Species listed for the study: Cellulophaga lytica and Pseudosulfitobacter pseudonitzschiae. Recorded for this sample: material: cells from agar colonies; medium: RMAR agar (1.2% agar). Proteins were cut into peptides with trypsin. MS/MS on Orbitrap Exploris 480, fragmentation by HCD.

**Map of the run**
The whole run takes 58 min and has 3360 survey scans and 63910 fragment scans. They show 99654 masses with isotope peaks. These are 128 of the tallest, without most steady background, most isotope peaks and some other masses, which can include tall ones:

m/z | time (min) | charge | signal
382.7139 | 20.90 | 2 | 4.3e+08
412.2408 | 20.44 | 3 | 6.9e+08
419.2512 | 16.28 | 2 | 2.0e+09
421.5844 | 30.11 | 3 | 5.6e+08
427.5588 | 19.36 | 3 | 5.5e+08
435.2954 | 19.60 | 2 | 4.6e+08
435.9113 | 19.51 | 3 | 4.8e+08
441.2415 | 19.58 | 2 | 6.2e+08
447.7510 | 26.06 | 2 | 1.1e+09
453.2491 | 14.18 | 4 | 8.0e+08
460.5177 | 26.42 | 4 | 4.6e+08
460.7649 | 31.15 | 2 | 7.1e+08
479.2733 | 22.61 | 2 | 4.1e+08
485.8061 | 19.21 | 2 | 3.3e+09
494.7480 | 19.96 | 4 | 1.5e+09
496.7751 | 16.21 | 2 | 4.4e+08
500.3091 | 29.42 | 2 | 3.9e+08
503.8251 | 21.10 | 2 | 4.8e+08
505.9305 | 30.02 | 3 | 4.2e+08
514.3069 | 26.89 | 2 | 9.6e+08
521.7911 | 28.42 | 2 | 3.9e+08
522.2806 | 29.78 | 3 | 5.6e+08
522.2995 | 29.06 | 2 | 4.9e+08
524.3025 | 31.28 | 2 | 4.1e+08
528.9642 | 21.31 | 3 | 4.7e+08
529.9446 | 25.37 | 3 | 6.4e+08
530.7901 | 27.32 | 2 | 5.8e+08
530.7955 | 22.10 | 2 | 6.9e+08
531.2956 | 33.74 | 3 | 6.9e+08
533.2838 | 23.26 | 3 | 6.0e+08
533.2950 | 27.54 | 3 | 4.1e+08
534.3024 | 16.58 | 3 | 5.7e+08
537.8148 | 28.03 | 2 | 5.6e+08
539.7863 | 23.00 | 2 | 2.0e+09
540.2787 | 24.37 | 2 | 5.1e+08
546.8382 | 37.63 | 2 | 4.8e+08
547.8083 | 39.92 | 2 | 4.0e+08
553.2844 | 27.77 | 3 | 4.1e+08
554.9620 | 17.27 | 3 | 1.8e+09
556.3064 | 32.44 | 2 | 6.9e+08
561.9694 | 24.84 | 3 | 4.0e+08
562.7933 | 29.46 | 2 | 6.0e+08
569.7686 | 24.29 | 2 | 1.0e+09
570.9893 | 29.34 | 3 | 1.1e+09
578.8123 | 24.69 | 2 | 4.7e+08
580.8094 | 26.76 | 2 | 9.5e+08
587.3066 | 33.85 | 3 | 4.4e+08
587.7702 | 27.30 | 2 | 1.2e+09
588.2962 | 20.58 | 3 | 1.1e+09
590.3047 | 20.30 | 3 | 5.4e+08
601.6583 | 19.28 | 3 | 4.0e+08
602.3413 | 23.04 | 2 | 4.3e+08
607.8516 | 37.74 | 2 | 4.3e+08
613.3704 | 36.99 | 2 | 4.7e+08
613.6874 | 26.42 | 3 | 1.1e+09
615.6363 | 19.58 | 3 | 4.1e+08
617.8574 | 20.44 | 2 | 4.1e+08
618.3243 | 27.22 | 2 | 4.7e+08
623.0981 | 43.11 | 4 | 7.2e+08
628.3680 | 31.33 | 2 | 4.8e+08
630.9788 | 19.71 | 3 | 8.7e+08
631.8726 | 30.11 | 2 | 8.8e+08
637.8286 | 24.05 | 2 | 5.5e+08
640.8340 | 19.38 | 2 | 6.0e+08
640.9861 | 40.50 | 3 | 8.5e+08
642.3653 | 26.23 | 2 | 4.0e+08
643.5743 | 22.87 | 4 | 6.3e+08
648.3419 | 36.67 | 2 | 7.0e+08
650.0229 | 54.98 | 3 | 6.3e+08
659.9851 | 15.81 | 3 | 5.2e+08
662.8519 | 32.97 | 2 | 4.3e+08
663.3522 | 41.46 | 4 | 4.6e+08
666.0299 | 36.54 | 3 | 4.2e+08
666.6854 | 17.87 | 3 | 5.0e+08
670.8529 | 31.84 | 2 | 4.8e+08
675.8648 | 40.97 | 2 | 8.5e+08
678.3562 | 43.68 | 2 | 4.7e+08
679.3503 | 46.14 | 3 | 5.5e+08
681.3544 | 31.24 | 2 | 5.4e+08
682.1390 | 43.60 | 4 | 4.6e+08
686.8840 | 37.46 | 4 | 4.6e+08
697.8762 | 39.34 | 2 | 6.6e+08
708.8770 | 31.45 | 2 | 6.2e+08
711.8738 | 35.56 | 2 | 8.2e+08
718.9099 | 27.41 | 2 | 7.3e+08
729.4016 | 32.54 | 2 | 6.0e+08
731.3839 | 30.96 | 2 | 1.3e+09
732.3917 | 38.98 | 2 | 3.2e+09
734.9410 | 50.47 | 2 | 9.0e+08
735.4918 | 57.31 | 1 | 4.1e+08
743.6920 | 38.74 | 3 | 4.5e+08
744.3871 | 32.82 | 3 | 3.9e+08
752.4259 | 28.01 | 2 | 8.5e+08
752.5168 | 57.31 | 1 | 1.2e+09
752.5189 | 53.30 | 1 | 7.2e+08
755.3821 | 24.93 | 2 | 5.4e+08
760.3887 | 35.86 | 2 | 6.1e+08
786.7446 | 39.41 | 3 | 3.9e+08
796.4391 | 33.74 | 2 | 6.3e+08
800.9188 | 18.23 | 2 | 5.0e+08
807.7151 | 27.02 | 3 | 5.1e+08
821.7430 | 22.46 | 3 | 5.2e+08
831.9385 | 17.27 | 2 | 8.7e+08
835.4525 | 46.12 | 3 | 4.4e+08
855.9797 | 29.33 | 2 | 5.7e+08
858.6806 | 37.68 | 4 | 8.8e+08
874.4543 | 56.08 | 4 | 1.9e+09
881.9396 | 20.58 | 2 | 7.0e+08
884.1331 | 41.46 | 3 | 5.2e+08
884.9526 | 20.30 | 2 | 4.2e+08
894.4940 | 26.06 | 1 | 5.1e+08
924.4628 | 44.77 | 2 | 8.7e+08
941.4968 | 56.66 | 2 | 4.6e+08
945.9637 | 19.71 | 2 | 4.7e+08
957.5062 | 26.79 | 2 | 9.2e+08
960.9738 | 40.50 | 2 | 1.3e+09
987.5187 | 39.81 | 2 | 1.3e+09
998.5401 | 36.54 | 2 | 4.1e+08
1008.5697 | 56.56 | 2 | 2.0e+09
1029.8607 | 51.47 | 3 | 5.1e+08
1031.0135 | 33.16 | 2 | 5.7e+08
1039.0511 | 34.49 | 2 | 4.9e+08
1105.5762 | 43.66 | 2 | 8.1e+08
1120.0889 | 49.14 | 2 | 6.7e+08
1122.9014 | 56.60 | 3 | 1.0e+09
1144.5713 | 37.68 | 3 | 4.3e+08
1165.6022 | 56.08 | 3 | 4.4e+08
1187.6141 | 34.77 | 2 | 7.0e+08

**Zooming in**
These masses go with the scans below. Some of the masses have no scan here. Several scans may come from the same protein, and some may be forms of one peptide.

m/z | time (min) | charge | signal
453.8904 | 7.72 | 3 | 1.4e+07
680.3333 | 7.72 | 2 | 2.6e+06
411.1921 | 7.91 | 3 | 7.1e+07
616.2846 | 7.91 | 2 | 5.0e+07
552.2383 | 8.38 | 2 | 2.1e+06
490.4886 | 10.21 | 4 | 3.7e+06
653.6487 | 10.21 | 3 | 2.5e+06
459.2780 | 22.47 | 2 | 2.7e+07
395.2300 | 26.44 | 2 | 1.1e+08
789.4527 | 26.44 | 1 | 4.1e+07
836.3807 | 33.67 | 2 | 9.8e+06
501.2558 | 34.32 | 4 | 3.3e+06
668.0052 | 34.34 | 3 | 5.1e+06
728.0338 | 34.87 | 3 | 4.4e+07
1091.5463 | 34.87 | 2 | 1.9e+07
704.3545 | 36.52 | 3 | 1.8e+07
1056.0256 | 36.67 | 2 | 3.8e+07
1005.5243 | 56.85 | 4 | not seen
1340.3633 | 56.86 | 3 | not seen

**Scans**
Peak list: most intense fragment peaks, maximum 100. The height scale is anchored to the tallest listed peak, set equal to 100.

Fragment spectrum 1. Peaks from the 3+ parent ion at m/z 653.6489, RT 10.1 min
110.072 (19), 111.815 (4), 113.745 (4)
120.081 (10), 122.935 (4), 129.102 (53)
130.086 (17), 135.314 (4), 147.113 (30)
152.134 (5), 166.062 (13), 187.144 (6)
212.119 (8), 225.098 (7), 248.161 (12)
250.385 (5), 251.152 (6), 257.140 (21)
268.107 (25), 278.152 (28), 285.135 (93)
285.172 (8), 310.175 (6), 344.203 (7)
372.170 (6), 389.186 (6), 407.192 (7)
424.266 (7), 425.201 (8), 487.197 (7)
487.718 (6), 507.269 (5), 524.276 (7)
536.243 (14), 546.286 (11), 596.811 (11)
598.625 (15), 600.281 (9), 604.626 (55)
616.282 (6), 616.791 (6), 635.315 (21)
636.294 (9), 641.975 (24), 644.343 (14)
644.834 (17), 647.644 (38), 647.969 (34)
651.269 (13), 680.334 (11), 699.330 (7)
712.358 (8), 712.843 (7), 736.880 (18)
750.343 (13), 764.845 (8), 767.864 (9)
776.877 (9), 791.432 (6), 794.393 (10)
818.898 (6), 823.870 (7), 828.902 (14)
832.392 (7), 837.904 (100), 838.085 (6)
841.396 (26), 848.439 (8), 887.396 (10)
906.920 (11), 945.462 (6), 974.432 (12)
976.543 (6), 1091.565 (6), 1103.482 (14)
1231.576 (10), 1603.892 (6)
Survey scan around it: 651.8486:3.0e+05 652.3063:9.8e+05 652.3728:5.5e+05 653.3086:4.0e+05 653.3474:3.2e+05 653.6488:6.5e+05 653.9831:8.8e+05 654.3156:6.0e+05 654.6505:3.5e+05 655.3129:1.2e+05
Fragment annotation: 147.113 y1 | 278.152 y2 | 407.192 y3 | 536.243 y4 | 651.269 y5 | 750.343 y6 | 887.396 y7 | 974.432 y8 | 487.718 y8²⁺ | 1103.482 y9 | 1231.576 y10 | 616.282 y10²⁺ | 680.334 y11²⁺ | 736.880 y12²⁺ | 794.393 y13²⁺ | 837.904 y14²⁺ | 604.626 y15³⁺ | 285.135 b2 | 372.170 b3 | 487.197 b4 | 600.281 b5 | 712.358 b12²⁺ | 776.877 b13²⁺ | 841.396 b14²⁺ | 906.920 b15²⁺ | 129.102 y1-H2O | 130.086 y1-NH3 | 389.186 y3-H2O | 828.902 y14-H2O²⁺ | 767.864 b13-H2O²⁺ | 832.392 b14-H2O²⁺ | 257.140 a2 | 647.644 parent-H2O³⁺ | 647.969 parent-NH3³⁺ | 225.098 internal HS | 110.072 imm. H | 120.081 imm. F
Candidates, best first:
#1 FHSDIKKESHVDEEMK (prob. 0.99)
Probably co-isolated: ITDKETQEITK, charge 2, m/z 653.35; its peaks: 248.161 y2 | 848.439 y7 | 945.462 b8 | 976.543 y8 | 1091.565 y9

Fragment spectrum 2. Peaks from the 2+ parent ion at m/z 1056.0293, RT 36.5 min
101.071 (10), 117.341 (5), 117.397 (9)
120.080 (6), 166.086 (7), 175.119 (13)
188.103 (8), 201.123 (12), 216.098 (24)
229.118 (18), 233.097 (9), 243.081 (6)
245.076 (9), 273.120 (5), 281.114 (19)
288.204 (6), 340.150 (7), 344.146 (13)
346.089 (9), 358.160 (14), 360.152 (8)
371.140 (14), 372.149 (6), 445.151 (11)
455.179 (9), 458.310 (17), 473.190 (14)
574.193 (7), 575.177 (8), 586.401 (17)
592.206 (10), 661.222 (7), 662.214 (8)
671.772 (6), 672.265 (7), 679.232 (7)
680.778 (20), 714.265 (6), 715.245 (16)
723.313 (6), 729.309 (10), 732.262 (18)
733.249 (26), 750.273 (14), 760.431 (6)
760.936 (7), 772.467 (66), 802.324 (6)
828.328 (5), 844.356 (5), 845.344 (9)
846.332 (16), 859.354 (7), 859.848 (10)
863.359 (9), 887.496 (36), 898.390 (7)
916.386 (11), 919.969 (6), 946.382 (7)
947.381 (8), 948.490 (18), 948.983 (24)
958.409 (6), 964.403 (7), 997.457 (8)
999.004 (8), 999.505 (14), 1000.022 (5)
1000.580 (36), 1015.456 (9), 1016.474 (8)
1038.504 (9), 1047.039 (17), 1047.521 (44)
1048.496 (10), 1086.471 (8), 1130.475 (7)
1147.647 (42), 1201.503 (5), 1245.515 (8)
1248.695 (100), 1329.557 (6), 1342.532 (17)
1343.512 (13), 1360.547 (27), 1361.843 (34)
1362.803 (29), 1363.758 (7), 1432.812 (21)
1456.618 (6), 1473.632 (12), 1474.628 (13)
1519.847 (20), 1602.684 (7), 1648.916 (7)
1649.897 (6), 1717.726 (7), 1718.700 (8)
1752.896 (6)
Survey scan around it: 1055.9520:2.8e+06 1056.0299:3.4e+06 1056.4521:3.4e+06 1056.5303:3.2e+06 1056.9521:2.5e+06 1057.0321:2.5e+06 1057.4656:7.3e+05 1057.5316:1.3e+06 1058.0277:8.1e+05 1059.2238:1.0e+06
Fragment annotation: 175.119 y1 | 288.204 y2 | 458.310 y4 | 586.401 y5 | 772.467 y7 | 887.496 y8 | 1000.580 y9 | 1147.647 y10 | 1248.695 y11 | 1432.812 y13 | 1519.847 y14 | 760.431 y14²⁺ | 919.969 y17²⁺ | 948.490 y18²⁺ | 999.004 y19²⁺ | 216.098 b2 | 273.120 b3 | 360.152 b4 | 592.206 b6 | 679.232 b7 | 750.273 b8 | 863.359 b9 | 964.403 b10 | 445.151 b5-H2O | 574.193 b6-H2O | 575.177 b6-NH3 | 661.222 b7-H2O | 662.214 b7-NH3 | 732.262 b8-H2O | 733.249 b8-NH3 | 845.344 b9-H2O | 846.332 b9-NH3 | 947.381 b10-NH3 | 188.103 a2 | 1047.521 parent-NH3²⁺ | 201.123 internal LD-CO | 229.118 internal LD | 120.080 imm. F | 760.936 y14²⁺ M+1 | 948.983 y18²⁺ M+1 | 999.505 y19²⁺ M+1
Candidates, best first:
#1 NTGSCESAITFLDGEKGILR (prob. 0.90)

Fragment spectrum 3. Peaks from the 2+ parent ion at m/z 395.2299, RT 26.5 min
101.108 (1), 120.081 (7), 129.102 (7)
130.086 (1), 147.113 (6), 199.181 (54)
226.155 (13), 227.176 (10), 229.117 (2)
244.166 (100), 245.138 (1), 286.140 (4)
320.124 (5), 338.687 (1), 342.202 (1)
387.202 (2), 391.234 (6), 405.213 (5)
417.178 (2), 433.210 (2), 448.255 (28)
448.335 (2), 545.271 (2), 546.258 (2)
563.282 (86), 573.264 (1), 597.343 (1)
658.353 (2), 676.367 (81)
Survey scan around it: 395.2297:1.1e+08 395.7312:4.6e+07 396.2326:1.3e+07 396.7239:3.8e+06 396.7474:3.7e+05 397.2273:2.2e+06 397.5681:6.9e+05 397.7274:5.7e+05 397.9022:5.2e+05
Fragment annotation: 147.113 y1 | 244.166 y2 | 391.234 y3 | 448.255 y4 | 563.282 y5 | 676.367 y6 | 338.687 y6²⁺ | 227.176 b2 | 342.202 b3 | 129.102 y1-H2O | 130.086 y1-NH3 | 226.155 y2-H2O | 545.271 y5-H2O | 546.258 y5-NH3 | 658.353 y6-H2O | 199.181 a2 | 229.117 internal LD | 286.140 internal LDG | 320.124 internal DGF | 417.178 internal DGFP | 433.210 internal LDGF | 101.108 imm. K | 120.081 imm. F
Candidates, best first:
#1 ILDGFPK (prob. 0.99)

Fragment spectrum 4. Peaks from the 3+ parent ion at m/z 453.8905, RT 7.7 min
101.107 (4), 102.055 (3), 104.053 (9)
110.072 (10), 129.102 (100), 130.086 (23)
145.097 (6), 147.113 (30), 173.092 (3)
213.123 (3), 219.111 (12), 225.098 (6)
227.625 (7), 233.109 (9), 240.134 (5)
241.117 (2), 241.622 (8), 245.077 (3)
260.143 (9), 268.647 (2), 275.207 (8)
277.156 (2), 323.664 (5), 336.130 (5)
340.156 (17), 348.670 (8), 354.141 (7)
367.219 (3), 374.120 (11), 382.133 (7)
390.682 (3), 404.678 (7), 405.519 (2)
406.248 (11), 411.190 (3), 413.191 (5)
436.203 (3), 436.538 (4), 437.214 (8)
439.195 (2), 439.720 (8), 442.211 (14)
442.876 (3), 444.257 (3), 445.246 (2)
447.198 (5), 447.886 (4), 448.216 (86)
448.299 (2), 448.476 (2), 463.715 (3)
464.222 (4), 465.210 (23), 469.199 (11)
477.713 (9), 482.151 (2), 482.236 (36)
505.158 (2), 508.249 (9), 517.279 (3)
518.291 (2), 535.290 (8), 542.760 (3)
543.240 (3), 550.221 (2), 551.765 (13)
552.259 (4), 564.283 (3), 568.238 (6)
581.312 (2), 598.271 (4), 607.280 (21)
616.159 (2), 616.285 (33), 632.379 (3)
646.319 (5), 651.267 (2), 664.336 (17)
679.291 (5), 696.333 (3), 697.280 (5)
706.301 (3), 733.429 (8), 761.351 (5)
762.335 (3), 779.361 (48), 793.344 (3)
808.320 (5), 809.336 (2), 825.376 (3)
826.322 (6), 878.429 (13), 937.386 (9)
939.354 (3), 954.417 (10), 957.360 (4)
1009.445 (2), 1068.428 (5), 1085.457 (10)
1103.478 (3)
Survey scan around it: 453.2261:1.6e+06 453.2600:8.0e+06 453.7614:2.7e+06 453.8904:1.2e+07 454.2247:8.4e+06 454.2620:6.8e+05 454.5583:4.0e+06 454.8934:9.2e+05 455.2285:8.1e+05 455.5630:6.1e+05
Fragment annotation: 147.113 y1 | 275.207 y2 | 406.248 y3 | 535.290 y4 | 664.336 y5 | 779.361 y6 | 878.429 y7 | 439.720 y7²⁺ | 508.249 y8²⁺ | 551.765 y9²⁺ | 616.285 y10²⁺ | 411.190 y10³⁺ | 173.092 b3²⁺ | 482.236 b4 | 241.622 b4²⁺ | 696.333 b6 | 348.670 b6²⁺ | 825.376 b7 | 413.191 b7²⁺ | 954.417 b8 | 477.713 b8²⁺ | 1085.457 b9 | 607.280 b10²⁺ | 129.102 y1-H2O | 130.086 y1-NH3 | 517.279 y4-H2O | 646.319 y5-H2O | 323.664 y5-H2O²⁺ | 761.351 y6-H2O | 762.335 y6-NH3 | 542.760 y9-H2O²⁺ | 240.134 b2-H2O | 241.117 b2-NH3 | 464.222 b4-H2O | 465.210 b4-NH3 | 233.109 b4-NH3²⁺ | 564.283 b5-NH3 | 340.156 b6-NH3²⁺ | 404.678 b7-NH3²⁺ | 937.386 b8-NH3 | 469.199 b8-NH3²⁺ | 1068.428 b9-NH3 | 598.271 b10-H2O²⁺ | 101.107 a1 | 447.886 parent-H2O³⁺ | 448.216 parent-NH3³⁺ | 225.098 internal SH | 245.077 internal DE | 260.143 internal MK | 336.130 internal ESH-H2O | 354.141 internal ESH | 374.120 internal DEE | 439.195 internal SHVD | 505.158 internal DEEM | 102.055 imm. E | 104.053 imm. M | 110.072 imm. H
Candidates, best first:
#1 KESHVDEEMKK (prob. 0.99)

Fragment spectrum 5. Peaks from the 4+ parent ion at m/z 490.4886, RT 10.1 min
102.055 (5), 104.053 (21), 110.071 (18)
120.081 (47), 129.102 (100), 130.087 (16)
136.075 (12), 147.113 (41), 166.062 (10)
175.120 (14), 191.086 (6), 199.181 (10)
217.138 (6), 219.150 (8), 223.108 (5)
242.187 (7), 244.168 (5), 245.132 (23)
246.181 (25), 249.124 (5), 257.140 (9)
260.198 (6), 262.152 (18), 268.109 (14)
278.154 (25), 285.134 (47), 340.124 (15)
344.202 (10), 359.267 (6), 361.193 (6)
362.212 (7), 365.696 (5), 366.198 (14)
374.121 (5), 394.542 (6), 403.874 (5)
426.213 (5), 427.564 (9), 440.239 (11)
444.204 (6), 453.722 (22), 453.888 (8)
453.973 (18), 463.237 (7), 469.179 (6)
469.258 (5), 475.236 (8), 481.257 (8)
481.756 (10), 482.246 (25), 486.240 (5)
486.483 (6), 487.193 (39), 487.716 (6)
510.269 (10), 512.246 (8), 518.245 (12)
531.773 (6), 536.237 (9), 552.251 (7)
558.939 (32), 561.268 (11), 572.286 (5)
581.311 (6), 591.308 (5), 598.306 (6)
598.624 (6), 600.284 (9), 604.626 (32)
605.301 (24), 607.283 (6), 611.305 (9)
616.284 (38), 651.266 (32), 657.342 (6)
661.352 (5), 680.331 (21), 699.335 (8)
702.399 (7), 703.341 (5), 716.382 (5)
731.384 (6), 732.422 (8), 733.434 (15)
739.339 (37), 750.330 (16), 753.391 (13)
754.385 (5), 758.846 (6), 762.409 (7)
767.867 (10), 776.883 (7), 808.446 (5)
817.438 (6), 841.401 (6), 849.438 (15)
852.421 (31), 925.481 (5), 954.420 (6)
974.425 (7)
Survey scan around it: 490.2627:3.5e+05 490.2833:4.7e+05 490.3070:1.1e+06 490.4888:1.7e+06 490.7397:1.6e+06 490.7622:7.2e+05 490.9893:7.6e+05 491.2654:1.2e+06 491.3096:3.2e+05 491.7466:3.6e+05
The same neutral mass as scan 1, in a different charge state and at about the same time. The peaks in common include that scan's y4, y5, y6, y8, y8²⁺, y10²⁺, y11²⁺ and y15³⁺.
Fragment annotation: 147.113 y1 | 278.154 y2 | 536.237 y4 | 651.266 y5 | 750.330 y6 | 444.204 y7²⁺ | 974.425 y8 | 487.716 y8²⁺ | 616.284 y10²⁺ | 680.331 y11²⁺ | 453.888 y11³⁺ | 558.939 y14³⁺ | 604.626 y15³⁺ | 453.722 y15⁴⁺ | 285.134 b2 | 487.193 b4 | 600.284 b5 | 605.301 b10²⁺ | 403.874 b10³⁺ | 475.236 b12³⁺ | 776.883 b13²⁺ | 518.245 b13³⁺ | 841.401 b14²⁺ | 561.268 b14³⁺ | 129.102 y1-H2O | 130.087 y1-NH3 | 607.283 y10-H2O²⁺ | 469.179 b4-H2O | 703.341 b12-H2O²⁺ | 767.867 b13-H2O²⁺ | 257.140 a2 | 572.286 a5 | 486.240 parent-NH3⁴⁺ | 242.187 internal IK | 340.124 internal HSD | 374.121 internal DEE | 102.055 imm. E | 104.053 imm. M | 110.071 imm. H | 120.081 imm. F | 453.973 y15⁴⁺ M+1
Candidates, best first:
#1 FHSDIKKESHVDEEMK (prob. 0.99)

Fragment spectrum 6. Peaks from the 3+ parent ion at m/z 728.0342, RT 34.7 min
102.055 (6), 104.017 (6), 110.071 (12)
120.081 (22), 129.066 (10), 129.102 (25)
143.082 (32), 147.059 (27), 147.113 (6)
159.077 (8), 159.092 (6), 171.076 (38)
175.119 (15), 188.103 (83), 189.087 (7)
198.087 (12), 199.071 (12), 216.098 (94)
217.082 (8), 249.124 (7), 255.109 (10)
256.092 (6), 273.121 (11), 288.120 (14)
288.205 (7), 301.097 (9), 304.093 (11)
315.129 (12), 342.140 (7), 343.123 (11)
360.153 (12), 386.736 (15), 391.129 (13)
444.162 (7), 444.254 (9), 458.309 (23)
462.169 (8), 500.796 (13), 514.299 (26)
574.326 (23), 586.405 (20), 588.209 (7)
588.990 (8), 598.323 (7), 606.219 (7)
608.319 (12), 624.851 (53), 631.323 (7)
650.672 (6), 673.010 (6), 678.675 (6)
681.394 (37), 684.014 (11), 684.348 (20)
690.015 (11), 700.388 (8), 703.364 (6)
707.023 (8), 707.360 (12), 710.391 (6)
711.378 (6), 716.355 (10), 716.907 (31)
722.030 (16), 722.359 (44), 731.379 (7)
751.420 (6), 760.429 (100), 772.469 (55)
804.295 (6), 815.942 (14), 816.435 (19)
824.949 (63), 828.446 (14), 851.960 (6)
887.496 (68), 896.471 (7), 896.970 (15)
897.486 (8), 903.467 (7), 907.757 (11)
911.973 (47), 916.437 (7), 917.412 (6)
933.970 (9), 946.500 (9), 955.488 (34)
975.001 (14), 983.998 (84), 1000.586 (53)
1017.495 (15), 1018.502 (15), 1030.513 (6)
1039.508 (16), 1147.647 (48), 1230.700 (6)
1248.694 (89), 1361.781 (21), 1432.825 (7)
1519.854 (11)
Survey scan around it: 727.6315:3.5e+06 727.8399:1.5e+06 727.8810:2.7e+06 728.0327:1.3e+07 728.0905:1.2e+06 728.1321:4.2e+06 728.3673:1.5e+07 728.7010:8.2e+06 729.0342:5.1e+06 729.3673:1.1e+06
Relative to scan 2, this peptide measures about 71.04 Da heavier. Shared peaks include that scan's y7, y8, y9, y10, y11, y13, y14 and y14²⁺. Shifted by that mass, divided by the ion's charge: scan 2's y17²⁺ to 955.488, y18²⁺ to 983.998.
Fragment annotation: 175.119 y1 | 288.205 y2 | 458.309 y4 | 586.405 y5 | 772.469 y7 | 386.736 y7²⁺ | 887.496 y8 | 444.254 y8²⁺ | 1000.586 y9 | 500.796 y9²⁺ | 1147.647 y10 | 574.326 y10²⁺ | 1248.694 y11 | 624.851 y11²⁺ | 1361.781 y12 | 681.394 y12²⁺ | 1432.825 y13 | 716.907 y13²⁺ | 1519.854 y14 | 760.429 y14²⁺ | 824.949 y15²⁺ | 911.973 y16²⁺ | 955.488 y17²⁺ | 983.998 y18²⁺ | 690.015 y19³⁺ | 216.098 b2 | 273.121 b3 | 360.153 b4 | 751.420 y14-H2O²⁺ | 815.942 y15-H2O²⁺ | 816.435 y15-NH3²⁺ | 903.467 y16-NH3²⁺ | 975.001 y18-H2O²⁺ | 198.087 b2-H2O | 199.071 b2-NH3 | 255.109 b3-H2O | 256.092 b3-NH3 | 342.140 b4-H2O | 343.123 b4-NH3 | 188.103 a2 | 722.030 parent-H2O³⁺ | 722.359 parent-NH3³⁺ | 159.077 internal TG | 189.087 internal ES-CO | 217.082 internal ES | 249.124 internal TF | 288.120 internal ESA | 391.129 internal SC[+71.0371]E | 462.169 internal C[+71.0371]ESA | 102.055 imm. E | 120.081 imm. F
Candidates, best first:
#1 NTGSC[+71.0371]ESAITFLDGEKGILR (prob. 0.90)

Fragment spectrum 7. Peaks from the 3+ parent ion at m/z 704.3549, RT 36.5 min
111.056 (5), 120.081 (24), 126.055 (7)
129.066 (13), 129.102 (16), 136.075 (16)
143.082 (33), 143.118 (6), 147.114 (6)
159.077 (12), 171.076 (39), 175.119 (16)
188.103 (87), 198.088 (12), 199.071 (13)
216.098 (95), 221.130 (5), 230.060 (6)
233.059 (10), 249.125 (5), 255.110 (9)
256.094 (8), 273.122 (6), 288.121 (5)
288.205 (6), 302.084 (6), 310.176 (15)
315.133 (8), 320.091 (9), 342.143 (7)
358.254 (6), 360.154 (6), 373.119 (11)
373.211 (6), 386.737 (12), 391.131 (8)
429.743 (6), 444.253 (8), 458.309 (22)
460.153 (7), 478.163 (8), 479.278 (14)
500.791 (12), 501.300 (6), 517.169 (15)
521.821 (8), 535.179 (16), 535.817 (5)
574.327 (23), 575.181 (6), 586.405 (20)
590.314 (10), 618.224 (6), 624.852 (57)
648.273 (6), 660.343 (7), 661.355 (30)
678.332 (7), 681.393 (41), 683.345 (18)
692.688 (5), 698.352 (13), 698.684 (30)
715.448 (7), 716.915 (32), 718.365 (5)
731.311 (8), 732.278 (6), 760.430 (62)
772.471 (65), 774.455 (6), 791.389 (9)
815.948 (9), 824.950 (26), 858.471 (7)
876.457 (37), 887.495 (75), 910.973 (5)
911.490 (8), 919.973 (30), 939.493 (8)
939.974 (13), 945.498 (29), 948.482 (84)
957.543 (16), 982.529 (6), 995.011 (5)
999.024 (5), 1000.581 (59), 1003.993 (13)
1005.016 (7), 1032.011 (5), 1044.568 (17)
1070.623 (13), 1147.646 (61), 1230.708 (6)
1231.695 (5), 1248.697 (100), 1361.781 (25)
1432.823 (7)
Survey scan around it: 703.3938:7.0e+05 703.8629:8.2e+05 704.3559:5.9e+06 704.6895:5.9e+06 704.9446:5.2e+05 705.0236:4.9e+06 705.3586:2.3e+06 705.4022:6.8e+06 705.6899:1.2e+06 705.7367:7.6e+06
Same neutral mass as scan 2, in a different charge state and at about the same time. Recurring here: that scan's y8, y9, y10, y11, y13, y14²⁺, y17²⁺ and y18²⁺.
Fragment annotation: 175.119 y1 | 288.205 y2 | 458.309 y4 | 586.405 y5 | 715.448 y6 | 772.471 y7 | 386.737 y7²⁺ | 887.495 y8 | 444.253 y8²⁺ | 1000.581 y9 | 500.791 y9²⁺ | 1147.646 y10 | 574.327 y10²⁺ | 1248.697 y11 | 624.852 y11²⁺ | 1361.781 y12 | 681.393 y12²⁺ | 1432.823 y13 | 716.915 y13²⁺ | 760.430 y14²⁺ | 824.950 y15²⁺ | 876.457 y16²⁺ | 919.973 y17²⁺ | 948.482 y18²⁺ | 216.098 b2 | 273.122 b3 | 360.154 b4 | 815.948 y15-H2O²⁺ | 910.973 y17-H2O²⁺ | 939.974 y18-NH3²⁺ | 198.088 b2-H2O | 199.071 b2-NH3 | 255.110 b3-H2O | 256.094 b3-NH3 | 342.143 b4-H2O | 575.181 b6-NH3 | 188.103 a2 | 698.352 parent-H2O³⁺ | 698.684 parent-NH3³⁺ | 159.077 internal TG | 221.130 internal TF-CO | 233.059 internal CE | 249.125 internal TF | 288.121 internal ESA | 302.084 internal SCE-H2O | 320.091 internal SCE | 373.211 internal SAIT | 391.131 internal CESA | 120.081 imm. F
Candidates, best first:
#1 NTGSCESAITFLDGEKGILR (prob. 0.90)

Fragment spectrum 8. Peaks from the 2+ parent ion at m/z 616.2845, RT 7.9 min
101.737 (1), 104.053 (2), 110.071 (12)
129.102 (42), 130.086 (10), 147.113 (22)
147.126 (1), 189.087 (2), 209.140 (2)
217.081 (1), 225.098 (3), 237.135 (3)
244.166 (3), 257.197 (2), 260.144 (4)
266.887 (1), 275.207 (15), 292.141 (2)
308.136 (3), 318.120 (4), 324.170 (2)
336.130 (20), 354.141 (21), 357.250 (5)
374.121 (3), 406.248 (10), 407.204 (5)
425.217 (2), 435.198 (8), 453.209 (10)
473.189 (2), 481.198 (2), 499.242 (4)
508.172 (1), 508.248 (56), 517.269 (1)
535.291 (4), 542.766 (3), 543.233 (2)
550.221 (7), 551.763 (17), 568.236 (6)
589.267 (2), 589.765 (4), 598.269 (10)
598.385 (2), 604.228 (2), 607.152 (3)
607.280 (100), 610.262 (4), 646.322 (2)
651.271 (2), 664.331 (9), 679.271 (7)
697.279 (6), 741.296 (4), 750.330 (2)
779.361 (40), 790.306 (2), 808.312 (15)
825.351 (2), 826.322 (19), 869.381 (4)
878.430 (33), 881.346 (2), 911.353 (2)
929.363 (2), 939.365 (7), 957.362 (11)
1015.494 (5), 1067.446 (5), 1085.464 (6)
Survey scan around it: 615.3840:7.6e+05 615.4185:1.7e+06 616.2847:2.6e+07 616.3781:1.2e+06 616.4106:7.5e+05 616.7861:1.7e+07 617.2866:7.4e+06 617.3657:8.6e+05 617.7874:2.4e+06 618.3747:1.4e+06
Against scan 4, the neutral mass is about 128.10 Da lighter. Recurring here: that scan's y2, y3, y4, y5, y6, y7, y8²⁺ and y9²⁺. Shifted by that mass: scan 4's b4 to 354.141 (b3 here), b6 to 568.236 (b5 here), b7 to 697.279 (b6 here), b8 to 826.322 (b7 here), b9 to 957.362 (b8 here).
Fragment annotation: 147.113 y1 | 275.207 y2 | 406.248 y3 | 535.291 y4 | 664.331 y5 | 779.361 y6 | 878.430 y7 | 1015.494 y8 | 508.248 y8²⁺ | 551.763 y9²⁺ | 217.081 b2 | 354.141 b3 | 453.209 b4 | 568.236 b5 | 697.279 b6 | 826.322 b7 | 957.362 b8 | 1085.464 b9 | 543.233 b9²⁺ | 129.102 y1-H2O | 130.086 y1-NH3 | 257.197 y2-H2O | 646.322 y5-H2O | 499.242 y8-H2O²⁺ | 336.130 b3-H2O | 435.198 b4-H2O | 550.221 b5-H2O | 679.271 b6-H2O | 808.312 b7-H2O | 1067.446 b9-H2O | 189.087 a2 | 425.217 a4 | 929.363 a8 | 607.280 parent-H2O²⁺ | 209.140 internal HV-CO | 225.098 internal SH | 237.135 internal HV | 260.144 internal MK | 374.121 internal DEE | 473.189 internal VDEE | 104.053 imm. M | 110.071 imm. H
Candidates, best first:
#1 ESHVDEEMKK (prob. 0.99)

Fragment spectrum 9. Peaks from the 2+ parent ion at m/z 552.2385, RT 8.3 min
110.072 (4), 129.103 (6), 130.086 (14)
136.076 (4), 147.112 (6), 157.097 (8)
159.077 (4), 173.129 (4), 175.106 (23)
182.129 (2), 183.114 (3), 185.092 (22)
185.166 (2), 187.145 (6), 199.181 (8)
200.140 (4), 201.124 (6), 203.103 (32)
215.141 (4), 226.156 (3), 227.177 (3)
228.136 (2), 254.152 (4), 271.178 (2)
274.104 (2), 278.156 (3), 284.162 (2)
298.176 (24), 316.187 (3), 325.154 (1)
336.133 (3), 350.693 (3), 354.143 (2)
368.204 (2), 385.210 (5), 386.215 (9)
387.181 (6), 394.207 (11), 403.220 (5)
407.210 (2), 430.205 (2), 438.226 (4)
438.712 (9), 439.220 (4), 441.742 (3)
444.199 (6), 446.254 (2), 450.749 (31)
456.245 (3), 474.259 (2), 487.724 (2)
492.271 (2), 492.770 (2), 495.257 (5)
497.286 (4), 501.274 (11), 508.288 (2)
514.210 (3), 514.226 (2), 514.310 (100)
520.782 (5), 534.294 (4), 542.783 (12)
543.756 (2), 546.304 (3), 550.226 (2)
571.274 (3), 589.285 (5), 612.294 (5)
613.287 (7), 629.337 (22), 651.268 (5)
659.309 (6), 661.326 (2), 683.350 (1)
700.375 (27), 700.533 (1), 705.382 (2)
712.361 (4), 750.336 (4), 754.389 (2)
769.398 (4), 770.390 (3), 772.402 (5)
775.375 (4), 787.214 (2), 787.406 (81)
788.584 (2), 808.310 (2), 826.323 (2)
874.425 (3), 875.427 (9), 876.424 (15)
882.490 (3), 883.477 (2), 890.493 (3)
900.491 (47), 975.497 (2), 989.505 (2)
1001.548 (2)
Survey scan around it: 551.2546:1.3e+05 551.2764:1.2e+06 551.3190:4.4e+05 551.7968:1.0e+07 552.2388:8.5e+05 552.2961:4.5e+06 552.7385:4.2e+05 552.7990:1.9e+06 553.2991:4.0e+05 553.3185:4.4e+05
Compared with scan 8, the neutral mass is about 128.09 Da lighter. Shared peaks include scan 8's b3, b7 and y1. Moved by the same mass, divided by the ion's charge: that scan's y3 to 278.156 (y2 here), y6 to 651.268 (y5 here), y7 to 750.336 (y6 here), y8²⁺ to 444.199 (y7²⁺ here), y9²⁺ to 487.724 (y8²⁺ here).
Fragment annotation: 147.112 y1 | 278.156 y2 | 651.268 y5 | 750.336 y6 | 444.199 y7²⁺ | 487.724 y8²⁺ | 354.143 b3 | 826.323 b7 | 129.103 y1-H2O | 130.086 y1-NH3 | 336.133 b3-H2O | 550.226 b5-H2O | 808.310 b7-H2O | 110.072 imm. H
Candidates, best first:
#1 ESHVDEEMK (prob. 0.90)
Probably co-isolated: TTLSADPNRK, charge 2, m/z 551.80; its peaks: 203.103 b2 | 316.187 b3 | 403.220 b4 | 474.259 b5 | 514.310 y4 | 589.285 b6 | 629.337 y5 | 700.375 y6 | 787.406 y7 | 900.491 y8 | 1001.548 y9

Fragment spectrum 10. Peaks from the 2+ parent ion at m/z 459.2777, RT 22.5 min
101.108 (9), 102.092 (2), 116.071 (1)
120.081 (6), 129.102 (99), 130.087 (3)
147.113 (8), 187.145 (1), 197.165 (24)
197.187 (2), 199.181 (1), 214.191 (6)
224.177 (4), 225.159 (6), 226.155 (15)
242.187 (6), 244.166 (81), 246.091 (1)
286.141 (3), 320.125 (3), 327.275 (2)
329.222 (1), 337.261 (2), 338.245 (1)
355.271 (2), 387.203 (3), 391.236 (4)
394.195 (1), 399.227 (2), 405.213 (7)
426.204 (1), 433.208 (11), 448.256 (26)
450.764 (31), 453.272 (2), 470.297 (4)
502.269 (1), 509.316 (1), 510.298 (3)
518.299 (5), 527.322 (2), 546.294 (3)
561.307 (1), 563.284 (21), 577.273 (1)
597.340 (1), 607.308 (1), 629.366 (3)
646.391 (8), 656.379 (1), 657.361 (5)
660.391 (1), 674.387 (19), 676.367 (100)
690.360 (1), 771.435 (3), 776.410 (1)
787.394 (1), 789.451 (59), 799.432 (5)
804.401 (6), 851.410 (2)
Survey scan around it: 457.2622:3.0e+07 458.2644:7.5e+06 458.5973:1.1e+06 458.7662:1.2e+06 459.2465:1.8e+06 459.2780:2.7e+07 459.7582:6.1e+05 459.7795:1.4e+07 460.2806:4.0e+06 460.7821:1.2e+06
Against scan 3, the neutral mass is about 128.10 Da heavier. The peaks in common include scan 3's y1, y2, y3, y4, y5 and y6. Shifted by that mass: scan 3's b2 to 355.271 (b3 here), b3 to 470.297 (b4 here).
Fragment annotation: 147.113 y1 | 244.166 y2 | 391.236 y3 | 448.256 y4 | 563.284 y5 | 676.367 y6 | 789.451 y7 | 242.187 b2 | 355.271 b3 | 470.297 b4 | 527.322 b5 | 674.387 b6 | 771.435 b7 | 129.102 y1-H2O | 130.087 y1-NH3 | 226.155 y2-H2O | 224.177 b2-H2O | 225.159 b2-NH3 | 337.261 b3-H2O | 338.245 b3-NH3 | 453.272 b4-NH3 | 510.298 b5-NH3 | 656.379 b6-H2O | 657.361 b6-NH3 | 101.108 a1 | 214.191 a2 | 327.275 a3 | 646.391 a6 | 450.764 parent-NH3²⁺ | 286.141 internal LDG | 320.125 internal DGF | 399.227 internal ILDG | 433.208 internal LDGF | 120.081 imm. F
Candidates, best first:
#1 KILDGFPK (prob. 0.99)

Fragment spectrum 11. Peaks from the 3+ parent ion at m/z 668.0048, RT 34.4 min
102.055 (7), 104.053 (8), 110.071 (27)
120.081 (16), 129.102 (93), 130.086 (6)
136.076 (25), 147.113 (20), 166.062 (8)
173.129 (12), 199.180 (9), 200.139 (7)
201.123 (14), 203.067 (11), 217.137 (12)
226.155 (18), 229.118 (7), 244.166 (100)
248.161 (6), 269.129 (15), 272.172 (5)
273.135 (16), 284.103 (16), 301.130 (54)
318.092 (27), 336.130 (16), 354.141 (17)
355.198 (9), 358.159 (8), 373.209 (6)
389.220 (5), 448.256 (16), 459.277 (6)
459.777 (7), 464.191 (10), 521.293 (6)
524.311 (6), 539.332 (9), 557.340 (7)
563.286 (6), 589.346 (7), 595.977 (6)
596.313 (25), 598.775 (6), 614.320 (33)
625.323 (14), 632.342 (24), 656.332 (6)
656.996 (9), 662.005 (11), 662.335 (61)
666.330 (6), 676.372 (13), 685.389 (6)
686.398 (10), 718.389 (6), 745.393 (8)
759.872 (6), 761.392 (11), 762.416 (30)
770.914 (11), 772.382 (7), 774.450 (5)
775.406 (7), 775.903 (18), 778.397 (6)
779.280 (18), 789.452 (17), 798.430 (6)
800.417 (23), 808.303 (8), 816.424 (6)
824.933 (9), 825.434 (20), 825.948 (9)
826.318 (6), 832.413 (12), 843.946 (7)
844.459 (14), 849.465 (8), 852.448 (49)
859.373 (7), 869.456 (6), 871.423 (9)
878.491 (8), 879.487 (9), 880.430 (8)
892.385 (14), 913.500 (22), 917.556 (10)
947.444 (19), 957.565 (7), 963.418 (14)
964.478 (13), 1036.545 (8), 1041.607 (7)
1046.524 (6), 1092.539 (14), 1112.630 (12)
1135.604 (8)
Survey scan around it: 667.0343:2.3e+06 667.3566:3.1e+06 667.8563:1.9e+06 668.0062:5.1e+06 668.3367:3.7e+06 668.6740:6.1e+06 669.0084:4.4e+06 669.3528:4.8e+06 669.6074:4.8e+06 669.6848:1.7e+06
Relative to scan 8, this peptide measures about 770.44 Da heavier. The peaks in common include scan 8's b3, b7 and y1.
Fragment annotation: 147.113 y1 | 244.166 y2 | 448.256 y4 | 563.286 y5 | 676.372 y6 | 789.452 y7 | 917.556 y8 | 459.277 y8²⁺ | 775.406 y13²⁺ | 824.933 y14²⁺ | 595.977 y15³⁺ | 354.141 b3 | 826.318 b7 | 129.102 y1-H2O | 130.086 y1-NH3 | 226.155 y2-H2O | 273.135 y5-H2O²⁺ | 816.424 y14-NH3²⁺ | 336.130 b3-H2O | 808.303 b7-H2O | 598.775 b10-NH3²⁺ | 871.423 b15-NH3²⁺ | 102.055 a1 | 662.005 parent-H2O³⁺ | 662.335 parent-NH3³⁺ | 104.053 imm. M | 110.071 imm. H | 120.081 imm. F | 459.777 y8²⁺ M+1
Candidates, best first:
#1 ESHVDEEMKKILDGFPK (prob. 0.99)

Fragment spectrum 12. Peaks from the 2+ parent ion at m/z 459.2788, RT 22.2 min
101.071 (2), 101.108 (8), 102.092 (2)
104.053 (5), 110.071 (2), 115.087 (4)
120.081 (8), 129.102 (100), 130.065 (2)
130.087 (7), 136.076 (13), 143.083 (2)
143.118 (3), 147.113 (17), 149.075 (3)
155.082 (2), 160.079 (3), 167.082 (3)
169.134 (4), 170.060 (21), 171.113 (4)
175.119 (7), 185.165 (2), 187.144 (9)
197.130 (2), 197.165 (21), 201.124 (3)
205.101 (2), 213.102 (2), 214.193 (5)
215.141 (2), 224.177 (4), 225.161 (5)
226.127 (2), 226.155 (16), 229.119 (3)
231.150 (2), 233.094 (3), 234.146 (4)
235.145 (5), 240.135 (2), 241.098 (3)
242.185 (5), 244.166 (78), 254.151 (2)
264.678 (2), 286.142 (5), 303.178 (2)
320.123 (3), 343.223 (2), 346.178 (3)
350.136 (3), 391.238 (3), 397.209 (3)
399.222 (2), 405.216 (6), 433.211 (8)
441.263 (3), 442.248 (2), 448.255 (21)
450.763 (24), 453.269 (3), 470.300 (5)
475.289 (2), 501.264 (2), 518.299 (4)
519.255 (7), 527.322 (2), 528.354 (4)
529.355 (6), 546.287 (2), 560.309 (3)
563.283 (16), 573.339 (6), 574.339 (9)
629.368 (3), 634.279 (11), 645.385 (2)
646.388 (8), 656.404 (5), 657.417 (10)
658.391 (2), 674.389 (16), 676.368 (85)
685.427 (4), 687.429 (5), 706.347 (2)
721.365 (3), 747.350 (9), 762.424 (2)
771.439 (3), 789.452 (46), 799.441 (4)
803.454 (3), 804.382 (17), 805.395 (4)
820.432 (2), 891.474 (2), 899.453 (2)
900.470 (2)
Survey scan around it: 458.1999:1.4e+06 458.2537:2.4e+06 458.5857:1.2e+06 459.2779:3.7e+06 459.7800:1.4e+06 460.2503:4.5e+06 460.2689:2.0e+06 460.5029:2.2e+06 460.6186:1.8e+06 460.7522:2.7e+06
Same precursor as scan 10 and at about the same time. The peaks in common include scan 10's b7, y1, y2, y3, y4, y5, y6 and y7.
Fragment annotation: 147.113 y1 | 244.166 y2 | 391.238 y3 | 448.255 y4 | 563.283 y5 | 676.368 y6 | 789.452 y7 | 242.185 b2 | 470.300 b4 | 527.322 b5 | 674.389 b6 | 771.439 b7 | 129.102 y1-H2O | 130.087 y1-NH3 | 226.155 y2-H2O | 224.177 b2-H2O | 225.161 b2-NH3 | 453.269 b4-NH3 | 101.108 a1 | 214.193 a2 | 450.763 parent-NH3²⁺ | 201.124 internal LD-CO | 229.119 internal LD | 286.142 internal LDG | 320.123 internal DGF | 399.222 internal ILDG | 433.211 internal LDGF | 120.081 imm. F
Candidates, best first:
#1 KILDGFPK (prob. 0.99)

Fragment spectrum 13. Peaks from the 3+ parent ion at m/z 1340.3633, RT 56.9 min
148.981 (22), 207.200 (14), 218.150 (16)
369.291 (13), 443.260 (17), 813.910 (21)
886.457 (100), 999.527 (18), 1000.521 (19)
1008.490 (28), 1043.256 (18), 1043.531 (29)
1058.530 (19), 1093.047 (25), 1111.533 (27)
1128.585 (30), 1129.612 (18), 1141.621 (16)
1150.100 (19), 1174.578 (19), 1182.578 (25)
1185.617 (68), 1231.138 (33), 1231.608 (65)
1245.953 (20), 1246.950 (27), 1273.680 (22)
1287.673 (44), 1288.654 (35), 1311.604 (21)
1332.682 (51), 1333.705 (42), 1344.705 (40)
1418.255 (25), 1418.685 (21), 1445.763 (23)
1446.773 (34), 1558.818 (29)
Fragment annotation: 218.150 y2 | 886.457 y8 | 1128.585 y10 | 1185.617 y11 | 1332.682 y12 | 1445.763 y13 | 1558.818 y14 | 1111.533 b9 | 1182.578 b10 | 1311.604 b11 | 1093.047 b19²⁺ | 1174.578 b20²⁺ | 1231.138 b21²⁺ | 1287.673 b22²⁺ | 1446.773 y13 M+1
Candidates, best first:
#1 YRGYSIEELAEKADFLEVAYLLIFGELPNTDQLAK (prob. 0.90)

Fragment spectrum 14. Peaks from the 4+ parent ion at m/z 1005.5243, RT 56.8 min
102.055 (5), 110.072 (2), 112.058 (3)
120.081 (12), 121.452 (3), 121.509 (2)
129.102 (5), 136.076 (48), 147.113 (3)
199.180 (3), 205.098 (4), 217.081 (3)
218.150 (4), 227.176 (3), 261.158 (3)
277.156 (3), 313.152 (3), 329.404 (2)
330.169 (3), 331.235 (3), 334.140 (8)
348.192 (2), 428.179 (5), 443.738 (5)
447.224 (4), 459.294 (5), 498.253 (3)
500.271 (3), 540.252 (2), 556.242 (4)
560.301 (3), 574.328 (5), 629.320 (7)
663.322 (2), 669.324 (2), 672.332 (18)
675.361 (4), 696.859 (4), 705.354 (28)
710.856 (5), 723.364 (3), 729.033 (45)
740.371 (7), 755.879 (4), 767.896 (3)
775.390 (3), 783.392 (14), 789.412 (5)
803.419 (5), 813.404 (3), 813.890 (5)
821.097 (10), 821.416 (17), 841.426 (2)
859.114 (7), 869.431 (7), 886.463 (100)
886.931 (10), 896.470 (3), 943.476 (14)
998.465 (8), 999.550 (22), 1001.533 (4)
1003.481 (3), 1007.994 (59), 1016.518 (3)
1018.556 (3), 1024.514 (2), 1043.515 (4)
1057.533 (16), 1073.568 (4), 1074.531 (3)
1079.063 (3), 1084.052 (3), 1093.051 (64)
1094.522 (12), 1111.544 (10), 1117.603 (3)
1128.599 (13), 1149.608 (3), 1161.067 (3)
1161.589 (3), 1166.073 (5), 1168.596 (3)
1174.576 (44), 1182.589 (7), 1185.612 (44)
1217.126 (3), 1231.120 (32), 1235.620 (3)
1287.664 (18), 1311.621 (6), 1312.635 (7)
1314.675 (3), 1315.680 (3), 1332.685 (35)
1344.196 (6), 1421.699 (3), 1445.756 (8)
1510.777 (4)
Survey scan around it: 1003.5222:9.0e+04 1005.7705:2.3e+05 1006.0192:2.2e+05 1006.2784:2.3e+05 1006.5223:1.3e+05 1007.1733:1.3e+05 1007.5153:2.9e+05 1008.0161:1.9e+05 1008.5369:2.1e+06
Same neutral mass as scan 13, in a different charge state and at about the same time. Shared peaks include scan 13's b21²⁺, b22²⁺, y2, y8, y10, y11, y12 and y13.
Fragment annotation: 147.113 y1 | 218.150 y2 | 331.235 y3 | 459.294 y4 | 574.328 y5 | 675.361 y6 | 789.412 y7 | 886.463 y8 | 443.738 y8²⁺ | 999.550 y9 | 500.271 y9²⁺ | 1128.599 y10 | 1185.612 y11 | 1332.685 y12 | 1445.756 y13 | 540.252 b4 | 740.371 b6 | 869.431 b7 | 998.465 b8 | 1111.544 b9 | 1182.589 b10 | 1311.621 b11 | 1510.777 b13 | 755.879 b13²⁺ | 813.404 b14²⁺ | 886.931 b15²⁺ | 943.476 b16²⁺ | 629.320 b16³⁺ | 1007.994 b17²⁺ | 672.332 b17³⁺ | 1057.533 b18²⁺ | 705.354 b18³⁺ | 1093.051 b19²⁺ | 729.033 b19³⁺ | 1174.576 b20²⁺ | 783.392 b20³⁺ | 1231.120 b21²⁺ | 821.097 b21³⁺ | 1287.664 b22²⁺ | 1344.196 b23²⁺ | 896.470 b23³⁺ | 129.102 y1-H2O | 1168.596 y11-NH3 | 1314.675 y12-H2O | 1094.522 b9-NH3 | 1421.699 b12-H2O | 1084.052 b19-H2O²⁺ | 1166.073 b20-NH3²⁺ | 841.426 a7 | 199.180 internal LL-CO | 205.098 internal FG | 217.081 internal TD | 227.176 internal LL | 277.156 internal YL | 313.152 internal PNT | 330.169 internal SIE | 334.140 internal ADF | 348.192 internal AYL | 428.179 internal PNTD | 447.224 internal ADFL | 556.242 internal PNTDQ | 669.324 internal PNTDQL | 102.055 imm. E | 120.081 imm. F | 136.076 imm. Y | 1312.635 b11 M+1 | 1315.680 y12-H2O M+1
Candidates, best first:
#1 YRGYSIEELAEKADFLEVAYLLIFGELPNTDQLAK (prob. 0.99)

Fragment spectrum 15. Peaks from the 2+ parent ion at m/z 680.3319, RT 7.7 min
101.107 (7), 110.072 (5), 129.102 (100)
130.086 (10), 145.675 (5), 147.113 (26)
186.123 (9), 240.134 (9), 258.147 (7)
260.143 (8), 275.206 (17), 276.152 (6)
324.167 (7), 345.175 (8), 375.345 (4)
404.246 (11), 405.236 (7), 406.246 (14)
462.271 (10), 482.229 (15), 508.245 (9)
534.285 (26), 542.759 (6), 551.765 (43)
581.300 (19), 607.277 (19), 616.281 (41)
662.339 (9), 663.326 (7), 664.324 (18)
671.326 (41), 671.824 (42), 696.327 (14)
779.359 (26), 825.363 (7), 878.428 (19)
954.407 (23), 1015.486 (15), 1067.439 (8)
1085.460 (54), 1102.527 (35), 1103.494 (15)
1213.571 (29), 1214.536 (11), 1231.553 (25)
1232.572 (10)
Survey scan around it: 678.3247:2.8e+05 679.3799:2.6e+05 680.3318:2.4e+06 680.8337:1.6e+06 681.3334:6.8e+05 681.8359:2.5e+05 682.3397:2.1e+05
The same neutral mass as scan 4, at another charge and at about the same time. The peaks in common include scan 4's y2, y3, y5, y6, y7, y8²⁺, y9²⁺ and y10²⁺.
Fragment annotation: 147.113 y1 | 275.206 y2 | 406.246 y3 | 664.324 y5 | 779.359 y6 | 878.428 y7 | 1015.486 y8 | 508.245 y8²⁺ | 1102.527 y9 | 551.765 y9²⁺ | 1231.553 y10 | 616.281 y10²⁺ | 258.147 b2 | 345.175 b3 | 482.229 b4 | 581.300 b5 | 696.327 b6 | 825.363 b7 | 954.407 b8 | 1085.460 b9 | 607.277 b10²⁺ | 129.102 y1-H2O | 130.086 y1-NH3 | 542.759 y9-H2O²⁺ | 1214.536 y10-NH3 | 240.134 b2-H2O | 1067.439 b9-H2O | 101.107 a1 | 671.326 parent-H2O²⁺ | 671.824 parent-NH3²⁺ | 260.143 internal MK | 324.167 internal SHV | 110.072 imm. H
Candidates, best first:
#1 KESHVDEEMKK (prob. 0.99)

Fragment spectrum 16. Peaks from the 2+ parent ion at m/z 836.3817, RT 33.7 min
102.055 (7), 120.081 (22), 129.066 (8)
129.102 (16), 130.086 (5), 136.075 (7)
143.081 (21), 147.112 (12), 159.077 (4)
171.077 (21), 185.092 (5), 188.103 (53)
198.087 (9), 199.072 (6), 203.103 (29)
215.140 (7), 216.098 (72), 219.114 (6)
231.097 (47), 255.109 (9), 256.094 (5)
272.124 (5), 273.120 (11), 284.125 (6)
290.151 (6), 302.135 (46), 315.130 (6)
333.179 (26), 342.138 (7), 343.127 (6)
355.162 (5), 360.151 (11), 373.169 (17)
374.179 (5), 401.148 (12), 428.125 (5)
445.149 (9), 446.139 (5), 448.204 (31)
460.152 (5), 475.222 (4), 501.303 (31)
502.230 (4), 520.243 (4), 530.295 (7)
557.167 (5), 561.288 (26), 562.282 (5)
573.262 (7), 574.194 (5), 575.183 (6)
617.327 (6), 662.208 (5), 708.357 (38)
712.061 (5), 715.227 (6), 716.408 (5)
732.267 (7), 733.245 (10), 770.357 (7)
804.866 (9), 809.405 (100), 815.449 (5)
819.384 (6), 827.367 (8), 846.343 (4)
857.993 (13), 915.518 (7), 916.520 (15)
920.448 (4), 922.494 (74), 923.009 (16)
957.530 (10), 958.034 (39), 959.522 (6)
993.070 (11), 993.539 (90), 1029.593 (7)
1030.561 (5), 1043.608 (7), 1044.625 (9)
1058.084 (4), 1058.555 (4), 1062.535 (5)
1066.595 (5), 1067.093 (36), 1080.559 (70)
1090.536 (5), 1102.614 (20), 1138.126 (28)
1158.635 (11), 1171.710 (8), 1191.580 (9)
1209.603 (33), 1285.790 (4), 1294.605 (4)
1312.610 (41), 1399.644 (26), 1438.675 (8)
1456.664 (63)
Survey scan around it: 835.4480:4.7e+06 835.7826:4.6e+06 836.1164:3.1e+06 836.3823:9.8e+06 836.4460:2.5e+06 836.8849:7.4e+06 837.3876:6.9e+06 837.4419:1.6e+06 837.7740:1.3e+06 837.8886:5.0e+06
Relative to scan 7, this peptide measures about 439.29 Da lighter. Recurring here: that scan's b2, b3 and b4. Moved by the same mass: scan 7's y5 to 147.112 (y1 here), y7 to 333.179 (y3 here), y8 to 448.204 (y4 here), y9 to 561.288 (y5 here), y10 to 708.357 (y6 here).
Fragment annotation: 147.112 y1 | 333.179 y3 | 448.204 y4 | 561.288 y5 | 708.357 y6 | 809.405 y7 | 922.494 y8 | 1080.559 y10 | 1209.603 y11 | 1312.610 y12 | 1399.644 y13 | 1456.664 y14 | 216.098 b2 | 273.120 b3 | 360.151 b4 | 129.102 y1-H2O | 130.086 y1-NH3 | 1294.605 y12-H2O | 770.357 y15-H2O²⁺ | 198.087 b2-H2O | 199.072 b2-NH3 | 255.109 b3-H2O | 256.094 b3-NH3 | 342.138 b4-H2O | 343.127 b4-NH3 | 445.149 b5-H2O | 446.139 b5-NH3 | 574.194 b6-H2O | 575.183 b6-NH3 | 662.208 b7-NH3 | 732.267 b8-H2O | 733.245 b8-NH3 | 188.103 a2 | 159.077 internal TG | 215.140 internal IT | 102.055 imm. E | 120.081 imm. F
Candidates, best first:
#1 NTGSCESAITFLDGEK (prob. 0.90)

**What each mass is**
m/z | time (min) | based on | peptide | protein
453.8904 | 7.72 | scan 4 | KESHVDEEMKK | Citrate synthase (F0RF22)
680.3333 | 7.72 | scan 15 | KESHVDEEMKK | Citrate synthase (F0RF22)
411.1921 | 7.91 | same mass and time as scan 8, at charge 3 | ESHVDEEMKK | Citrate synthase (F0RF22)
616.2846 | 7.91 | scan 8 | ESHVDEEMKK | Citrate synthase (F0RF22)
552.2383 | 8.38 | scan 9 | ESHVDEEMK | Citrate synthase (F0RF22)
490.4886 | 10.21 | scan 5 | FHSDIKKESHVDEEMK | Citrate synthase (F0RF22)
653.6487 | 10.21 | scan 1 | FHSDIKKESHVDEEMK | Citrate synthase (F0RF22)
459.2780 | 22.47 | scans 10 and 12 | KILDGFPK | Citrate synthase (F0RF22)
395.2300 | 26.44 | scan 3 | ILDGFPK | Citrate synthase (F0RF22)
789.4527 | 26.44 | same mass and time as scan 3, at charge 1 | ILDGFPK | Citrate synthase (F0RF22)
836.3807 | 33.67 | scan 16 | NTGSCESAITFLDGEK | Citrate synthase (F0RF22)
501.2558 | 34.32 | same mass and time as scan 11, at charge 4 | ESHVDEEMKKILDGFPK | Citrate synthase (F0RF22)
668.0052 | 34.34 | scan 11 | ESHVDEEMKKILDGFPK | Citrate synthase (F0RF22)
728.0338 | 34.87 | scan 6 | NTGSC[+71.0371]ESAITFLDGEKGILR | Citrate synthase (F0RF22)
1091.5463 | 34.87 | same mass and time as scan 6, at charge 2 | NTGSC[+71.0371]ESAITFLDGEKGILR | Citrate synthase (F0RF22)
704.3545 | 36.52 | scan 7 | NTGSCESAITFLDGEKGILR | Citrate synthase (F0RF22)
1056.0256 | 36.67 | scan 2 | NTGSCESAITFLDGEKGILR | Citrate synthase (F0RF22)
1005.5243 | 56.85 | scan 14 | YRGYSIEELAEKADFLEVAYLLIFGELPNTDQLAK | Citrate synthase (F0RF22)
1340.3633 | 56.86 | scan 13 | YRGYSIEELAEKADFLEVAYLLIFGELPNTDQLAK | Citrate synthase (F0RF22)

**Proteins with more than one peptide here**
- Scans 1, 2, 3, 4, 5, 6, 7, 8, 9, 10, 11, 12, 13, 14, 15 and 16: 10 peptides of Citrate synthase (Celly_2176, F0RF22). These scans cover residues 48-126 of its 427 residues.